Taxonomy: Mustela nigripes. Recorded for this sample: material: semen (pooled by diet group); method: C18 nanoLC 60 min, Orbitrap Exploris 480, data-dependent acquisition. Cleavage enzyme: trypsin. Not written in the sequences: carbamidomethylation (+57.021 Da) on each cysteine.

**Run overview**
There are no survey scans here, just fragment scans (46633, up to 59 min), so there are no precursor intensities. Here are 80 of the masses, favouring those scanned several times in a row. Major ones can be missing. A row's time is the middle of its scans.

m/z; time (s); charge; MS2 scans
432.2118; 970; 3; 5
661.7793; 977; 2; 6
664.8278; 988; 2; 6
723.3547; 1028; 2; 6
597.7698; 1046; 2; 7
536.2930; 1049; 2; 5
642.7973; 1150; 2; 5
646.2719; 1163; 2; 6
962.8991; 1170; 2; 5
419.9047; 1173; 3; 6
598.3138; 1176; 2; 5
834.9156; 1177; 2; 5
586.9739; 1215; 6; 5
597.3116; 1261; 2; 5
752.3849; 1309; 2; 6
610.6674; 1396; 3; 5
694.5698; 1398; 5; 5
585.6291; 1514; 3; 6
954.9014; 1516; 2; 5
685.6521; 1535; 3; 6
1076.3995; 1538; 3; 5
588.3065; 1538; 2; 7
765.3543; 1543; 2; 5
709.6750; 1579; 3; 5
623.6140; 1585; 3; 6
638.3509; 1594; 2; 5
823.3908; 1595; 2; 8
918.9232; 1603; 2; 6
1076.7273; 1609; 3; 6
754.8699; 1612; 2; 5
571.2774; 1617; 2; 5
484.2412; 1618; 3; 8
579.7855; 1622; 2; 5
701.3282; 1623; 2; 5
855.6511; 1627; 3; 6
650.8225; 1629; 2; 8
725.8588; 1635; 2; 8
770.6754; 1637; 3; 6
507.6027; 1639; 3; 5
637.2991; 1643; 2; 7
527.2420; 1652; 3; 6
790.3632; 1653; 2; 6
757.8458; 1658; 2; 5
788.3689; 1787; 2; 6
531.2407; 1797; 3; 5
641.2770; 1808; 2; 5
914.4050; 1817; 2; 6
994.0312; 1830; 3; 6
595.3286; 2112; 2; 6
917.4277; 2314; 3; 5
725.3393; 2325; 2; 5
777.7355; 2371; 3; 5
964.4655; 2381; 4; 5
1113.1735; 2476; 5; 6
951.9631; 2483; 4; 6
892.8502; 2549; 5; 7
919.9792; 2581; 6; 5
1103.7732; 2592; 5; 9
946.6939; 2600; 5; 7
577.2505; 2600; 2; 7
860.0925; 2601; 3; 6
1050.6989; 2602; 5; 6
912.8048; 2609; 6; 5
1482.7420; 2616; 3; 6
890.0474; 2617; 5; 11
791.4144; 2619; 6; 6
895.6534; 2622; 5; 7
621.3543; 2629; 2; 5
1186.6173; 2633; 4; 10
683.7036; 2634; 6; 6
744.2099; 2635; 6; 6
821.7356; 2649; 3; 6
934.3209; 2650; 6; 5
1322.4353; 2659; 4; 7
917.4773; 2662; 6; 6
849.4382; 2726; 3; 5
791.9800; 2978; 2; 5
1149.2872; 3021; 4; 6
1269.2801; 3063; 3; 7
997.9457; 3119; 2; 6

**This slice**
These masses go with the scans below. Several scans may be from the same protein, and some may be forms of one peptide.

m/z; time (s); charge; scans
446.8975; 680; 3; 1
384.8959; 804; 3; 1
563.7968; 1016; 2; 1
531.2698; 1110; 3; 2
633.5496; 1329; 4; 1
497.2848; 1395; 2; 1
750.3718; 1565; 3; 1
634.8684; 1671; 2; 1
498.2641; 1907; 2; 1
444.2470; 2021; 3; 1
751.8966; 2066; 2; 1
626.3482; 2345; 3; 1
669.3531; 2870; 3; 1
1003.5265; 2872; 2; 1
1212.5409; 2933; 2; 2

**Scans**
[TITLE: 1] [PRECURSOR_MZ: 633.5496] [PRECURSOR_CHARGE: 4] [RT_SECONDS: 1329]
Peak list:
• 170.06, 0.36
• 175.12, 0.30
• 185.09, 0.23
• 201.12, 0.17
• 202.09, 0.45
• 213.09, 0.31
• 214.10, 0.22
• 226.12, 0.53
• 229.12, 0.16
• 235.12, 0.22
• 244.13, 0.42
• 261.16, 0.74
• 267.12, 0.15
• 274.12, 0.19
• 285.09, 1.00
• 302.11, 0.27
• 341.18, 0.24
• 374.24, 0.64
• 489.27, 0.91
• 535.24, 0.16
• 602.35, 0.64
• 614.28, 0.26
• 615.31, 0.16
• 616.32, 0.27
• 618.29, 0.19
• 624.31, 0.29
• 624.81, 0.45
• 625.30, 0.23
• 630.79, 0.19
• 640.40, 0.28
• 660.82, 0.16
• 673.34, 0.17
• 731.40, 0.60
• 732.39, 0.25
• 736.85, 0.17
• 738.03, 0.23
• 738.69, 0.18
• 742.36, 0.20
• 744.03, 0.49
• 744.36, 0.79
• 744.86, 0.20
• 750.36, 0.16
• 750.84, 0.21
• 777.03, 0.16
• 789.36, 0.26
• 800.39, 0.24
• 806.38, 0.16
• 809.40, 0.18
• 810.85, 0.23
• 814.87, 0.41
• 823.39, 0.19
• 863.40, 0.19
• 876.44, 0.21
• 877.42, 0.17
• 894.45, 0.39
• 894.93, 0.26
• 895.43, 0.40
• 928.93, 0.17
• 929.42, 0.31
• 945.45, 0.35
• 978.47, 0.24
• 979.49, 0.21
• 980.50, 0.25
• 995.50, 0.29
Best candidate: WDPDKTGDKPHMQTYEIDLNK
Posterior probability: 99%
Protein: Succinate dehydrogenase [ubiquinone] iron-sulfur subunit, mitochondrial (SDHB, M3YXT4, Mustela putorius)
Peak labels:
244.13 y2-NH3
261.16 y2
274.12 a2
302.11 b2
341.18 internal PDK
374.24 y3
489.27 y4
602.35 y5
630.79 b11-NH3^2+
673.34 y17^3+
731.40 y6
744.03 y19^3+
744.36 y19^3+ iso1
744.86 y12^2+
800.39 y13-NH3^2+
810.85 b14-NH3^2+
876.44 y7-H2O
877.42 y7-NH3
894.45 y7
894.93 y15^2+
895.43 y15^2+ iso1
945.45 y16^2+
978.47 y8-NH3
995.50 y8

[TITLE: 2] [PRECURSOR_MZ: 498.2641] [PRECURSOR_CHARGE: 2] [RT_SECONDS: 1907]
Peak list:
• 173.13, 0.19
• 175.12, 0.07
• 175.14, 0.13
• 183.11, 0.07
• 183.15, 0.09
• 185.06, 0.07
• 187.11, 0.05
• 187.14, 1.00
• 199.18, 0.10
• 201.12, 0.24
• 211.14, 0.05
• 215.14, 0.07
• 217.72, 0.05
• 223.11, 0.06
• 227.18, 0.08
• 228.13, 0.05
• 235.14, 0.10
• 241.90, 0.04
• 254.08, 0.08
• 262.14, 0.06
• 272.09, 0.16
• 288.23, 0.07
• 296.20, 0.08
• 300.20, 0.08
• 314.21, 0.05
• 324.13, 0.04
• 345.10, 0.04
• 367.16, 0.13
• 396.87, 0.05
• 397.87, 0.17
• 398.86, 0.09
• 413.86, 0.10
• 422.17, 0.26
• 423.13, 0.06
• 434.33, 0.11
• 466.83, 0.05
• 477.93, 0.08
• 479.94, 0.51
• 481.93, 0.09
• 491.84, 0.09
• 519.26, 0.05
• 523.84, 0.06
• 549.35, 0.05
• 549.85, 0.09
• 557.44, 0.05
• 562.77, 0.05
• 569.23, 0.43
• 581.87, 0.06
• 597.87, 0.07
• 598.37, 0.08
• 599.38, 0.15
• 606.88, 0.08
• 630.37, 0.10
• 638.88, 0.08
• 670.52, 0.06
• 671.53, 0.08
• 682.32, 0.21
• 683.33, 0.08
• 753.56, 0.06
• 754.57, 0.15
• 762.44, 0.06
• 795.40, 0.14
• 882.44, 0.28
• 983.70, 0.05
Best candidate: ISLIFCDK
Posterior probability: 99%
Protein: Interferon alpha-1/2-like (LOC101677422, M3Z715, Mustela putorius)
Peak labels:
173.13 a2
183.11 b2-H2O
201.12 b2
262.14 y2
296.20 b3-H2O
314.21 b3
422.17 y3
423.13 internal FCD
569.23 y4
682.32 y5
795.40 y6
882.44 y7

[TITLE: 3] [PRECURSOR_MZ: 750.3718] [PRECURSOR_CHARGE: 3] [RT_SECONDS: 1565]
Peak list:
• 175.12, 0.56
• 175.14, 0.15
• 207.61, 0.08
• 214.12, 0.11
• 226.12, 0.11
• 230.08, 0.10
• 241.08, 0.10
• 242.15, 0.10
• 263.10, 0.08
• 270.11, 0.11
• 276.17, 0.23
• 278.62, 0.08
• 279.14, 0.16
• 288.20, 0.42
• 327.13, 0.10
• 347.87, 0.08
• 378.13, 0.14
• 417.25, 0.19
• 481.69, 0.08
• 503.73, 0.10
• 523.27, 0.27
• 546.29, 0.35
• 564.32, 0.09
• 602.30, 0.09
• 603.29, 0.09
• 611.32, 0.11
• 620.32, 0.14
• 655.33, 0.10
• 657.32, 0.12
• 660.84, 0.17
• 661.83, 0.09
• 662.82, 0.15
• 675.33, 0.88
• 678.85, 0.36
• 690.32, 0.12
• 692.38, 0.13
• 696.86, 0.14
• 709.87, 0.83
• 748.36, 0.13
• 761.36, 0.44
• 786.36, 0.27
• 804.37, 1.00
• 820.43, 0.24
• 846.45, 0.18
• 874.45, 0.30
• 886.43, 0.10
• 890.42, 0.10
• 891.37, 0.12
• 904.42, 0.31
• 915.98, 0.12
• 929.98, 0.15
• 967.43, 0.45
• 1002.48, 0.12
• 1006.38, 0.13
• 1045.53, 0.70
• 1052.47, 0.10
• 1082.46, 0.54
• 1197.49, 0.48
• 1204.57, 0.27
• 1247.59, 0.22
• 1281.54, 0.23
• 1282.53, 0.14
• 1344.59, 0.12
Best candidate: VRESMSALQSDPQQQELFR
Posterior probability: 99%
Protein: Very long-chain specific acyl-CoA dehydrogenase, mitochondrial (ACADVL, A0A8U0SYT8, Mustela putorius)
Peak labels:
175.12 y1
523.27 y8^2+
564.32 y4
603.29 b5
690.32 b6
692.38 y5
761.36 b7
820.43 y6
846.45 a8
874.45 b8
1045.53 y8
1204.57 b11
1247.59 y10
Another precursor seems to contribute: FKGPGDTSNFDDYEEEEIR (3+), giving b2 276.17, y2 288.20, y3 417.25, y4 546.29, y5 675.33, y6 804.37, b9 904.42, y7 967.43, y8 1082.46, y9 1197.49, b12 1281.54

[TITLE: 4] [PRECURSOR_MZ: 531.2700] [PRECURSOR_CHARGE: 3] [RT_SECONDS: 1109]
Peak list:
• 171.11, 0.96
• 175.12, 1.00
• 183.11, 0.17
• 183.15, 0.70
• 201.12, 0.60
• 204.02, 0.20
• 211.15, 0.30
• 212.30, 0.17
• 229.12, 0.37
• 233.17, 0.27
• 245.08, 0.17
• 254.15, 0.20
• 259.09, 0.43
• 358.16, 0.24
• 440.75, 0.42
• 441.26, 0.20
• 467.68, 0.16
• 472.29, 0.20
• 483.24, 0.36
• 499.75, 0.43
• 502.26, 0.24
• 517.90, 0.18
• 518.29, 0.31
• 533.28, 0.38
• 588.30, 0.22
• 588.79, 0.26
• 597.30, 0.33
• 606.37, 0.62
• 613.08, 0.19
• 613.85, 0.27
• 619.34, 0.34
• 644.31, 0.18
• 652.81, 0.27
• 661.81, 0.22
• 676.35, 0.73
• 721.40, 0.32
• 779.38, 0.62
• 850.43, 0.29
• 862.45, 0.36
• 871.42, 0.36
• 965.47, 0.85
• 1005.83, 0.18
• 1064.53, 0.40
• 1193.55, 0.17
Best candidate: VAVEEVDEDGKFVR
Posterior probability: 99%
Protein: Prelamin-A/C (LMNA, M3Y072, Mustela putorius)
Peak labels:
171.11 b2
175.12 y1
358.16 internal VEE
483.24 y8^2+
588.79 y10-NH3^2+
597.30 y10^2+
606.37 y5
652.81 y11-H2O^2+
661.81 y11^2+
721.40 y6
965.47 y8
1064.53 y9

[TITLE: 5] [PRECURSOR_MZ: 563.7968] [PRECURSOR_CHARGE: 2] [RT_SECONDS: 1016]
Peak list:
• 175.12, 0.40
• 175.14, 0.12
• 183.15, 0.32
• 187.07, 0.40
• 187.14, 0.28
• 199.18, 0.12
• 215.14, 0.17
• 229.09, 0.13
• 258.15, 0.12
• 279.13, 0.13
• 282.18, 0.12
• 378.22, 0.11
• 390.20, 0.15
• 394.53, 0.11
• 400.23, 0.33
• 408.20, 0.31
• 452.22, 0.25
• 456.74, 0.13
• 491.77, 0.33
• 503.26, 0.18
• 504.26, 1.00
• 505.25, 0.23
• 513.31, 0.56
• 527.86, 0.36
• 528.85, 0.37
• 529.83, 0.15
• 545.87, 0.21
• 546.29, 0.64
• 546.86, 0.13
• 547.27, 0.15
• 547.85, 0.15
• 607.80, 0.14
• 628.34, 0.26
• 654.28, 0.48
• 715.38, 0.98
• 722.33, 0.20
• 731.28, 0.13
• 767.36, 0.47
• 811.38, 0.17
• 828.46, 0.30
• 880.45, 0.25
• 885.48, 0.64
Best candidate: SGPGLSDLPQR
Posterior probability: 99%
Protein: Chromosome 3 open reading frame 84 (C3orf84, M3YQZ9, Mustela putorius)
Peak labels:
175.12 y1
400.23 y3
491.77 y9^2+
513.31 y4
628.34 y5
715.38 y6
828.46 y7
885.48 y8

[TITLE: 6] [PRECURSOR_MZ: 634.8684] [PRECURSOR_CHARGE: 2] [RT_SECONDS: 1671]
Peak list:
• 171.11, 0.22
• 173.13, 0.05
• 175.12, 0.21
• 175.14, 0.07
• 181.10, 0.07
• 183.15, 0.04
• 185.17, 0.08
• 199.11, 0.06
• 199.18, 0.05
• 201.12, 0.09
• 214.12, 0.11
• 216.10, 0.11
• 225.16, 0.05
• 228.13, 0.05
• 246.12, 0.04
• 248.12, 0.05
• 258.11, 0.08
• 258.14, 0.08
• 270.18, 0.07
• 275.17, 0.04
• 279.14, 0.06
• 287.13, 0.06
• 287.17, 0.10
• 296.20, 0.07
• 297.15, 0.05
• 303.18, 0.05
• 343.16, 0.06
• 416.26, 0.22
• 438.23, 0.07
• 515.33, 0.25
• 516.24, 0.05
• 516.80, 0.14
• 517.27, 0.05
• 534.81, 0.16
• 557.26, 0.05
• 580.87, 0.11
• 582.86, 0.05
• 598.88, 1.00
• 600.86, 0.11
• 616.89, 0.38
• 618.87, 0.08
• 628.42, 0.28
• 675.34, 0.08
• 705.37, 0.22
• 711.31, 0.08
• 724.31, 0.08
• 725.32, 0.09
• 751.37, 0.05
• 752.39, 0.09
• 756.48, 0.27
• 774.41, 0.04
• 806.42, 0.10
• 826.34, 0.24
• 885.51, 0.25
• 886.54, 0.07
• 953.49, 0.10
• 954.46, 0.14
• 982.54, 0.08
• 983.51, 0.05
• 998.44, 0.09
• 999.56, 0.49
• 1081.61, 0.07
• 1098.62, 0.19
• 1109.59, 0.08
Best candidate: GIVNEQLVLQR
Posterior probability: 99%
Protein: Very long-chain specific acyl-CoA dehydrogenase, mitochondrial (ACADVL, A0A8U0SYT8, Mustela putorius)
Peak labels:
171.11 b2
175.12 y1
270.18 b3
303.18 y2
343.16 internal VNE
416.26 y3
515.33 y4
628.42 y5
756.48 y6
885.51 y7
982.54 y8-NH3
999.56 y8
1081.61 y9-NH3
1098.62 y9

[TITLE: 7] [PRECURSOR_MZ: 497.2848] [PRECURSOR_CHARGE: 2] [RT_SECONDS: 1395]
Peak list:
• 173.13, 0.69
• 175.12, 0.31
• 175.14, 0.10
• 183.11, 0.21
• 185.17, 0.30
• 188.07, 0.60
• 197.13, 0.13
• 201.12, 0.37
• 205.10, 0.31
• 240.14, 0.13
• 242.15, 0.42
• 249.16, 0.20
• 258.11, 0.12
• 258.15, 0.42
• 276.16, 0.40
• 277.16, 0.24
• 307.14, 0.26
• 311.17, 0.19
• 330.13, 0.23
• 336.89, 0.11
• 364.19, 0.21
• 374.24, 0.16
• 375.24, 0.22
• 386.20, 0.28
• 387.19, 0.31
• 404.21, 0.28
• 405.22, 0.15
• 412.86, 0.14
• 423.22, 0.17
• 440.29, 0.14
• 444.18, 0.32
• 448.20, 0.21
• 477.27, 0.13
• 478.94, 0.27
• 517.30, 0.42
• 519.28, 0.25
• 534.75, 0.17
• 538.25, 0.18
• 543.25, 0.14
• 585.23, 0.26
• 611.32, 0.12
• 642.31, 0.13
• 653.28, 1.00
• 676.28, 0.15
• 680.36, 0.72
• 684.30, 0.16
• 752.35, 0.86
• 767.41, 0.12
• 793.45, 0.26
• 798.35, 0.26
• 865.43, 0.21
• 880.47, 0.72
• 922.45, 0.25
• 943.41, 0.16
Best candidate: ISLYLQEK
Posterior probability: 99%
Protein: Interferon alpha-1/2-like (LOC101677422, M3Z715, Mustela putorius)
Peak labels:
173.13 a2
183.11 b2-H2O
201.12 b2
258.15 y2-H2O
276.16 y2
364.19 internal SLY
386.20 y3-H2O
387.19 y3-NH3
405.22 internal YLQ
477.27 b4
517.30 y4
680.36 y5
793.45 y6
880.47 y7
Another precursor seems to contribute: AGLVDDFEK (2+), giving b3 242.15, y5 653.28, y6 752.35, y7 865.43, y8 922.45

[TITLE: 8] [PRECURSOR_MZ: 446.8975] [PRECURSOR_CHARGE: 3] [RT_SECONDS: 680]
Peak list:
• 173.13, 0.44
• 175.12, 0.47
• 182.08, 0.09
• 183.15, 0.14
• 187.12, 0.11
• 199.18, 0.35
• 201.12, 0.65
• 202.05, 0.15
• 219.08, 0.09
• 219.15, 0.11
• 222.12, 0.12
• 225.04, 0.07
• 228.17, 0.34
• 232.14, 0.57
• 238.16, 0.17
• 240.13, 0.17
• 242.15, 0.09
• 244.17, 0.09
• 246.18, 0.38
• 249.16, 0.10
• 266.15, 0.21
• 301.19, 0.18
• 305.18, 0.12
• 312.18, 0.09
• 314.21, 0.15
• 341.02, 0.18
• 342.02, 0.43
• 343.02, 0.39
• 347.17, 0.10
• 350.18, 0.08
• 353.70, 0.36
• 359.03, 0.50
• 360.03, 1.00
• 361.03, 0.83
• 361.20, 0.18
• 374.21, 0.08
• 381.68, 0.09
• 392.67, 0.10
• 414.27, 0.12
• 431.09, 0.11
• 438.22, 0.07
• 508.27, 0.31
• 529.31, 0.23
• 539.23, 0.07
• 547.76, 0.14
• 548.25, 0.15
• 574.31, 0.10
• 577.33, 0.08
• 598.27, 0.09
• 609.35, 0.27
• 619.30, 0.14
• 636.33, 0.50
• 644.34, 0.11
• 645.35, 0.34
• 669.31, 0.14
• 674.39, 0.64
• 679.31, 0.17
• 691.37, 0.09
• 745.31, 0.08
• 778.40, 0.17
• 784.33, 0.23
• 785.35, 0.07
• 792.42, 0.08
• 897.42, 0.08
Best candidate: LIQSLDANHDGR
Posterior probability: 99%
Protein: Protein S100 (S100A16, M3YAB8, Mustela putorius)
Peak labels:
175.12 y1
199.18 a2
232.14 y2
347.17 y3
392.67 y7^2+
547.76 y10-H2O^2+
548.25 y10-NH3^2+
598.27 y5
669.31 y6
784.33 y7
897.42 y8

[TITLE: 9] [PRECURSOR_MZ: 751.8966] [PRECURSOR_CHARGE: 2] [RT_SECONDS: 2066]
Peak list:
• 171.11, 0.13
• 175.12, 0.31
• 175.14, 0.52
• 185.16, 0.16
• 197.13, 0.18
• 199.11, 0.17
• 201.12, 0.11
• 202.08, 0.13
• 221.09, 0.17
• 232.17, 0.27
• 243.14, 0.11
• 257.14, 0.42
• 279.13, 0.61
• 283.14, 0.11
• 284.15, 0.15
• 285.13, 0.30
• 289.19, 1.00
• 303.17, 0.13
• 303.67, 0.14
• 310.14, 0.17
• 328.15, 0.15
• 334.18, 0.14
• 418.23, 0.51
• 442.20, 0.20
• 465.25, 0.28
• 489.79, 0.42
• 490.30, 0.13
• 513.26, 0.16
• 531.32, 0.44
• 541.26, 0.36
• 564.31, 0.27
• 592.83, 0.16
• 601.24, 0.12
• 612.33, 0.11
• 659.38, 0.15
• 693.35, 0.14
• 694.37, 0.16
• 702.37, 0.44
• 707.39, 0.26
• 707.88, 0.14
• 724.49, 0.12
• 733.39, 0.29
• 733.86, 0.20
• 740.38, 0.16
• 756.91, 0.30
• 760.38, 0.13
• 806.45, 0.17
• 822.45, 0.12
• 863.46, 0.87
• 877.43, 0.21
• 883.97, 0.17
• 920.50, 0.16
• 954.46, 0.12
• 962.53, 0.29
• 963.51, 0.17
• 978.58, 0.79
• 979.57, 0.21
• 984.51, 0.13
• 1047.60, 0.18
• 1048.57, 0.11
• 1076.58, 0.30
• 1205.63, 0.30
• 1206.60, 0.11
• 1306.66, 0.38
Best candidate: VPTENVLGEVGGGFK
Posterior probability: 98%
Protein: Very long-chain specific acyl-CoA dehydrogenase, mitochondrial (ACADVL, A0A8U0SYT8, Mustela putorius)
Peak labels:
197.13 b2
310.14 internal PTE-H2O
328.15 internal PTE
334.18 y3-NH3
442.20 internal PTEN
465.25 y5
513.26 a5
541.26 b5
564.31 y6
693.35 y7
702.37 y14^2+
863.46 y9
962.53 y10
1076.58 y11
1205.63 y12
1306.66 y13

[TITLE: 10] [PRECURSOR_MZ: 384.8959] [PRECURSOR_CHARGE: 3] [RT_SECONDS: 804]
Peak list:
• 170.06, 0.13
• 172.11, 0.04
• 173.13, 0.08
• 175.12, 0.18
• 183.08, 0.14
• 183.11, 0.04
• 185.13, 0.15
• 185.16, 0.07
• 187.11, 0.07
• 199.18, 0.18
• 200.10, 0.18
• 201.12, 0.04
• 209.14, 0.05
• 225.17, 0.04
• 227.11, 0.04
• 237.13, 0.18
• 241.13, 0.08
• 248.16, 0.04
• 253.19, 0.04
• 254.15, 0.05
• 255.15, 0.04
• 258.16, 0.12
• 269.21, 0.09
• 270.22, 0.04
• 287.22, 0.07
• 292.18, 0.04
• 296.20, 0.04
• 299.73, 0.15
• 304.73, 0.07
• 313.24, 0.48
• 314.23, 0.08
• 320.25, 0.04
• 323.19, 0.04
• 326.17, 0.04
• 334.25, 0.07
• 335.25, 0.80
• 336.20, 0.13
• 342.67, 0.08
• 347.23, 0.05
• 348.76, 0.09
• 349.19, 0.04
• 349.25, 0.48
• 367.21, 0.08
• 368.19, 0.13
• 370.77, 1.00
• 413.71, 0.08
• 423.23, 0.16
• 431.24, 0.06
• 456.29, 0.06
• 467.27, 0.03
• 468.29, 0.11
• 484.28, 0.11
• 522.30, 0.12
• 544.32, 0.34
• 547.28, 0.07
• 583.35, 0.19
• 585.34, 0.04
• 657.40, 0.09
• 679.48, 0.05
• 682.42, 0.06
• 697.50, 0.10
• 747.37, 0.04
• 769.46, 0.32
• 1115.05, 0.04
Best candidate: AQALSVVHVTK
Posterior probability: 99%
Protein: Interferon alpha-1/2-like (LOC101677422, M3Z715, Mustela putorius)
Peak labels:
172.11 a2
183.08 b2-NH3
200.10 b2
248.16 y2
292.18 y5^2+
347.23 y3
468.29 y9-H2O^2+
484.28 y4
583.35 y5
682.42 y6
769.46 y7

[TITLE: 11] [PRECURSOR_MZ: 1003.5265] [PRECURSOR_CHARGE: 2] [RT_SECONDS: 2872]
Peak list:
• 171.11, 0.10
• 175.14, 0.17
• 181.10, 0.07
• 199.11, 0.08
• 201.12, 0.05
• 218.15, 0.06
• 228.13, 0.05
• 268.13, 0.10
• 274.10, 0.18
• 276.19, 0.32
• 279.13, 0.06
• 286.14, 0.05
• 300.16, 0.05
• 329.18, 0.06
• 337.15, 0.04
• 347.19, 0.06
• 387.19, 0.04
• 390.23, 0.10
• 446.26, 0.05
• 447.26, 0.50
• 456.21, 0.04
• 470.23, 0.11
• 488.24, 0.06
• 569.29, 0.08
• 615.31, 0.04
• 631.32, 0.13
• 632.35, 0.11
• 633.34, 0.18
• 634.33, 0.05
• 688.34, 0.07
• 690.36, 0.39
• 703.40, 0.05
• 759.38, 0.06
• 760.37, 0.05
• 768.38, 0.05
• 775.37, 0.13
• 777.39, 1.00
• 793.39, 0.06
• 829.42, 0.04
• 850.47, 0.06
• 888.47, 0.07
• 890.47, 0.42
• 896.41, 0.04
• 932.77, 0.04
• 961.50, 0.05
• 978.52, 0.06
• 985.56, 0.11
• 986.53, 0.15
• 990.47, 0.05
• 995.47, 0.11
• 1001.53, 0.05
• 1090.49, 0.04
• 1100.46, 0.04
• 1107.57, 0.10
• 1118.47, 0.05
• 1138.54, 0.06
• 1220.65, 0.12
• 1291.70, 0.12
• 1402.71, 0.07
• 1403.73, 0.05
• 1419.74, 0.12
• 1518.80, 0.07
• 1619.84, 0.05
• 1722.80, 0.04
Best candidate: SGELTVQALEQFASVVEAK
Posterior probability: 99%
Protein: Very long-chain specific acyl-CoA dehydrogenase, mitochondrial (ACADVL, A0A8U0SYT8, Mustela putorius)
Peak labels:
201.12 y2-NH3
218.15 y2
274.10 b3
300.16 internal GEL
329.18 y3-H2O
347.19 y3
387.19 b4
446.26 y4
470.23 b5-H2O
488.24 b5
569.29 b6-H2O
703.40 y7
768.38 b8-H2O
850.47 y8
961.50 y9-NH3
978.52 y9
1107.57 y10
1220.65 y11
1291.70 y12
1402.71 y13-NH3
1419.74 y13
1518.80 y14

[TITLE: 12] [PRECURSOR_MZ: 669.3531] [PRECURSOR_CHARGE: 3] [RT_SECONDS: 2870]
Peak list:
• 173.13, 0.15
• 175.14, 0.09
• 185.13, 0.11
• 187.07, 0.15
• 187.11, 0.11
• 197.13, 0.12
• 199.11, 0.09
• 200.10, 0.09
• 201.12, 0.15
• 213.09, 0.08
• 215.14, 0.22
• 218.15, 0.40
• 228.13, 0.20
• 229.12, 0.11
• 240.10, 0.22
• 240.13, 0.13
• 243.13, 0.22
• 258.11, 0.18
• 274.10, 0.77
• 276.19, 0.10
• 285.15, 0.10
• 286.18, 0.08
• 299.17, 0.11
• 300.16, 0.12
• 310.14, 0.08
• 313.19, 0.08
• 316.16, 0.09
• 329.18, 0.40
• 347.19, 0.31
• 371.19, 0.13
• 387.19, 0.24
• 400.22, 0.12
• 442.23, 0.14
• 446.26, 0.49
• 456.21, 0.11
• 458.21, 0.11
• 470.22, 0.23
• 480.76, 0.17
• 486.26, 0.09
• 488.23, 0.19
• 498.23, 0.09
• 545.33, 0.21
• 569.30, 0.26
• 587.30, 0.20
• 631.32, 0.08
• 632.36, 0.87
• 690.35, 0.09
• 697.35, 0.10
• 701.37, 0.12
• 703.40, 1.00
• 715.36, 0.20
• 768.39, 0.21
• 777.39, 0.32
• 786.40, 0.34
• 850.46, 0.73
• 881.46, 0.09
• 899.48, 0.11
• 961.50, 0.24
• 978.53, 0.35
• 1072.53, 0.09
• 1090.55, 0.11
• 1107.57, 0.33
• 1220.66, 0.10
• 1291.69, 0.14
Same neutral mass as scan 11, at another charge and at about the same time. The peaks in common include that scan's y3, y4, y7, y8, y9, y10, y11 and y12.
Best candidate: SGELTVQALEQFASVVEAK
Posterior probability: 99%
Protein: Very long-chain specific acyl-CoA dehydrogenase, mitochondrial (ACADVL, A0A8U0SYT8, Mustela putorius)
Peak labels:
185.13 internal AL
187.07 internal GE
187.11 internal SV
197.13 internal LT-H2O
200.10 internal QA
201.12 y2-NH3
215.14 internal LT
218.15 y2
228.13 internal VQ
229.12 internal VE
240.10 internal EQ-H2O
243.13 internal EL
258.11 internal EQ
274.10 b3
286.18 internal SVV
299.17 internal VQA
300.16 internal GEL
313.19 internal QAL
329.18 y3-H2O
347.19 y3
371.19 internal LEQ
387.19 b4
400.22 internal TVQA
442.23 internal QALE
446.26 y4
470.22 b5-H2O
480.76 y9-H2O^2+
488.23 b5
545.33 y5
569.30 b6-H2O
587.30 b6
632.36 y6
697.35 b7-H2O
701.37 y13-H2O^2+
703.40 y7
715.36 b7
768.39 b8-H2O
786.40 b8
850.46 y8
899.48 b9
961.50 y9-NH3
978.53 y9
1107.57 y10
1220.66 y11
1291.69 y12

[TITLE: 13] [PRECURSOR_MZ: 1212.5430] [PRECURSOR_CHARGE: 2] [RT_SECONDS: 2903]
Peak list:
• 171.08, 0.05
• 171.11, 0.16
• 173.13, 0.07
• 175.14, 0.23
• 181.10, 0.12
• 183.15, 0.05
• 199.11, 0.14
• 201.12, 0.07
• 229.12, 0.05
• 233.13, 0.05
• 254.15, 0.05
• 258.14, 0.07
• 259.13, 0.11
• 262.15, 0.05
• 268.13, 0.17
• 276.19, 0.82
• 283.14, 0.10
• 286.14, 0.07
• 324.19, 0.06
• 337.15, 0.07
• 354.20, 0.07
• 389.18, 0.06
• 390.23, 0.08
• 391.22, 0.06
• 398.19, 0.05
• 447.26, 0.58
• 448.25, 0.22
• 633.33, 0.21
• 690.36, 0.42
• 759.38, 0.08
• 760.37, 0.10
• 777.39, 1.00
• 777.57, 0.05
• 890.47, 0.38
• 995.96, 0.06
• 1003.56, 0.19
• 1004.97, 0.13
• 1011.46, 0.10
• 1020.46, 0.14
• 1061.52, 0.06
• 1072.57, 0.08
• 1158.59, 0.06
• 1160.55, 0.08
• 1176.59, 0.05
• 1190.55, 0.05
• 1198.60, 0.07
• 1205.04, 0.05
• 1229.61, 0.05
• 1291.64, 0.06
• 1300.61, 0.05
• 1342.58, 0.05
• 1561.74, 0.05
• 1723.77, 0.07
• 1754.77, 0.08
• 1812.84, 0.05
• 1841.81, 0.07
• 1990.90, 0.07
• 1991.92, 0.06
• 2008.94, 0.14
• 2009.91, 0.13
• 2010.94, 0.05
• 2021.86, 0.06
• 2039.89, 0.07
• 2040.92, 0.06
Best candidate: unidentified

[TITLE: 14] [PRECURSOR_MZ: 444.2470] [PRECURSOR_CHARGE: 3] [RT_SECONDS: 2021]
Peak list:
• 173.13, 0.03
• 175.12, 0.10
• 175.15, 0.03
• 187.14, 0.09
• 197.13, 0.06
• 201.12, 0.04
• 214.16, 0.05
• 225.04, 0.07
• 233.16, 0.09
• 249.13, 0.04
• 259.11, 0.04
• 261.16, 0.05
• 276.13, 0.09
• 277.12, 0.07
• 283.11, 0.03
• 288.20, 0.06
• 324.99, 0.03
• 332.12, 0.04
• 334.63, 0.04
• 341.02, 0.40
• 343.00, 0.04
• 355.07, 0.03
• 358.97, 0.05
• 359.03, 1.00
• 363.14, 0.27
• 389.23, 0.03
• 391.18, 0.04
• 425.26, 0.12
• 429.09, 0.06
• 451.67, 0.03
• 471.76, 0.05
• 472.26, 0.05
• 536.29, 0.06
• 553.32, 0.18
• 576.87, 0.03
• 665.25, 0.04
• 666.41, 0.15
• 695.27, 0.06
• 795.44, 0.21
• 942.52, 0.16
Best candidate: FQIFEIQHIR
Posterior probability: 99%
Protein: LOW QUALITY PROTEIN: ribonuclease K3-like (LOC123386911, A0A8U0RDT7, Mustela putorius)
Peak labels:
175.12 y1
259.11 b2-NH3
276.13 b2
288.20 y2
389.23 y6-H2O^2+
425.26 y3
471.76 y7^2+
472.26 y7^2+ iso1
553.32 y4
666.41 y5
795.44 y6
942.52 y7

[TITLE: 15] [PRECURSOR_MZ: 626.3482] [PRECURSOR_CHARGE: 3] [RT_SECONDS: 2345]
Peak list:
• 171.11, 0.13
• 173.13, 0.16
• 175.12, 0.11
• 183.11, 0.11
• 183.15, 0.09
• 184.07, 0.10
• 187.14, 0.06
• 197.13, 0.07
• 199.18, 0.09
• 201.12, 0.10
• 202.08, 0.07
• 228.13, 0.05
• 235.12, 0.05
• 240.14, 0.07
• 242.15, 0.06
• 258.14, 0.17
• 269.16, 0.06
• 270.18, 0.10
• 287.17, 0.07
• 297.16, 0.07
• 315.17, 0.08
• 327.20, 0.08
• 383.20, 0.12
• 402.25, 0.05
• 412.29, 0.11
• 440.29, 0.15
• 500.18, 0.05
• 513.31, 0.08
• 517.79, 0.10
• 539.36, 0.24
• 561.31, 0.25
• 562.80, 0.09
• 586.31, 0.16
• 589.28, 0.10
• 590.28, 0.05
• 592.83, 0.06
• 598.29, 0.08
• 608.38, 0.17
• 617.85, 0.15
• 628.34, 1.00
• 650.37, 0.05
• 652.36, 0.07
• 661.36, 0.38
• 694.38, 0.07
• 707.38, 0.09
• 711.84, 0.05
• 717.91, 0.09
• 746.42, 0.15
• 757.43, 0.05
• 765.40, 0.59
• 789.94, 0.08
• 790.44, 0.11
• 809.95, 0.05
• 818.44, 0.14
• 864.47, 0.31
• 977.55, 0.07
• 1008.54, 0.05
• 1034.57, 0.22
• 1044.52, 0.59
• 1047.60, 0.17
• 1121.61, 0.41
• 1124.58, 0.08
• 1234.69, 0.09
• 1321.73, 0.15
Best candidate: AGLGSGLSLSGLVHPELNR
Posterior probability: 99%
Protein: Very long-chain specific acyl-CoA dehydrogenase, mitochondrial (ACADVL, A0A8U0SYT8, Mustela putorius)
Peak labels:
171.11 internal GL
173.13 internal LS-CO
175.12 y1
183.11 internal LS-H2O
184.07 internal GSG-H2O
201.12 internal LS
202.08 internal GSG
228.13 internal LN
235.12 internal HP
240.14 internal LGS-H2O
242.15 b3
258.14 internal LGS
270.18 internal GLV
315.17 internal GLGS
383.20 y6^2+
402.25 y3
517.79 y9^2+
561.31 y10^2+
617.85 y11^2+
628.34 y5
652.36 y12-H2O^2+
661.36 y12^2+
717.91 y13^2+
746.42 y14^2+
765.40 y6
789.94 y15^2+
790.44 y15^2+ iso1
818.44 y16^2+
864.47 y7
977.55 y8
1034.57 y9
1121.61 y10
1234.69 y11
1321.73 y12

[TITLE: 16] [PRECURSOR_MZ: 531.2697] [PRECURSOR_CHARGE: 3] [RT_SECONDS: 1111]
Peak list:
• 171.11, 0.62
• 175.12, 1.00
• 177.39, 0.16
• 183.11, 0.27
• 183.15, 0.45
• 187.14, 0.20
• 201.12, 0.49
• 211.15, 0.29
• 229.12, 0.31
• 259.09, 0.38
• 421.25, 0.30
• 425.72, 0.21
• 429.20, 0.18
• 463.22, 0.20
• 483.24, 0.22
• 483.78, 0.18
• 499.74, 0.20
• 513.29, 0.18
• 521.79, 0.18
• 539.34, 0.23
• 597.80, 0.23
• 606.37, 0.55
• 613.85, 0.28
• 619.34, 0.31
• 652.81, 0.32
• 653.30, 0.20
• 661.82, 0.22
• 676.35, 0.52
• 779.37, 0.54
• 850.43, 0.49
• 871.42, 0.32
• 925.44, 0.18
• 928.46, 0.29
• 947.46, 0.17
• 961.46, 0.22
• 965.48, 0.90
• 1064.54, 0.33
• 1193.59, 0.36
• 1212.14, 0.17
Same precursor as scan 4 and at about the same time. The peaks in common include scan 4's b2, y1, y5, y8, y8^2+, y9 and y11^2+.
Best candidate: VAVEEVDEDGKFVR
Posterior probability: 99%
Protein: Prelamin-A/C (LMNA, M3Y072, Mustela putorius)
Peak labels:
171.11 b2
175.12 y1
201.12 internal VE-CO
229.12 internal VE
259.09 internal EE
421.25 y3
425.72 y7^2+
483.24 y8^2+
606.37 y5
652.81 y11-H2O^2+
653.30 y11-NH3^2+
661.82 y11^2+
850.43 y7
947.46 y8-H2O
965.48 y8
1064.54 y9
1193.59 y10

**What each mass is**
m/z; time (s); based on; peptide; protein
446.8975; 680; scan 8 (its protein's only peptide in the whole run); LIQSLDANHDGR; S100A16 (rests on one peptide)
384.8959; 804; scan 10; AQALSVVHVTK; Interferon alpha-1/2-like (M3Z715)
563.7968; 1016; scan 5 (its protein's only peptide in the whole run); SGPGLSDLPQR; C3orf84 (rests on one peptide)
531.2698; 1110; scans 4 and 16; VAVEEVDEDGKFVR; LMNA
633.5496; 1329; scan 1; WDPDKTGDKPHMQTYEIDLNK; SDHB
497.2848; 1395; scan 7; ISLYLQEK; Interferon alpha-1/2-like (M3Z715)
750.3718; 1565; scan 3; VRESMSALQSDPQQQELFR; ACADVL
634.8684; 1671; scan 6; GIVNEQLVLQR; ACADVL
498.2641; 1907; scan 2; ISLIFCDK; Interferon alpha-1/2-like (M3Z715)
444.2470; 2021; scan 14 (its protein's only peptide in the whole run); FQIFEIQHIR; LOW QUALITY PROTEIN: ribonuclease K3-like (A0A8U0RDT7) (rests on one peptide)
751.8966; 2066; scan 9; VPTENVLGEVGGGFK; ACADVL
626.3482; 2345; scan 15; AGLGSGLSLSGLVHPELNR; ACADVL
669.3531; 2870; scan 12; SGELTVQALEQFASVVEAK; ACADVL
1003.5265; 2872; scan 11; SGELTVQALEQFASVVEAK; ACADVL
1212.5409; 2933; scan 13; unassigned; -

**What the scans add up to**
- Scans 2, 7 and 10: 3 peptides of Interferon alpha-1/2-like (LOC101677422, M3Z715, Mustela putorius). These scans cover residues 47-54, 74-84 and 148-155 of its 198 residues.
- Scans 3, 6, 9, 11, 12 and 15: 5 peptides of Very long-chain specific acyl-CoA dehydrogenase, mitochondrial (ACADVL, A0A8U0SYT8, Mustela putorius). These scans cover residues 317-331, 513-550, 557-567 and 614-632 of its 655 residues.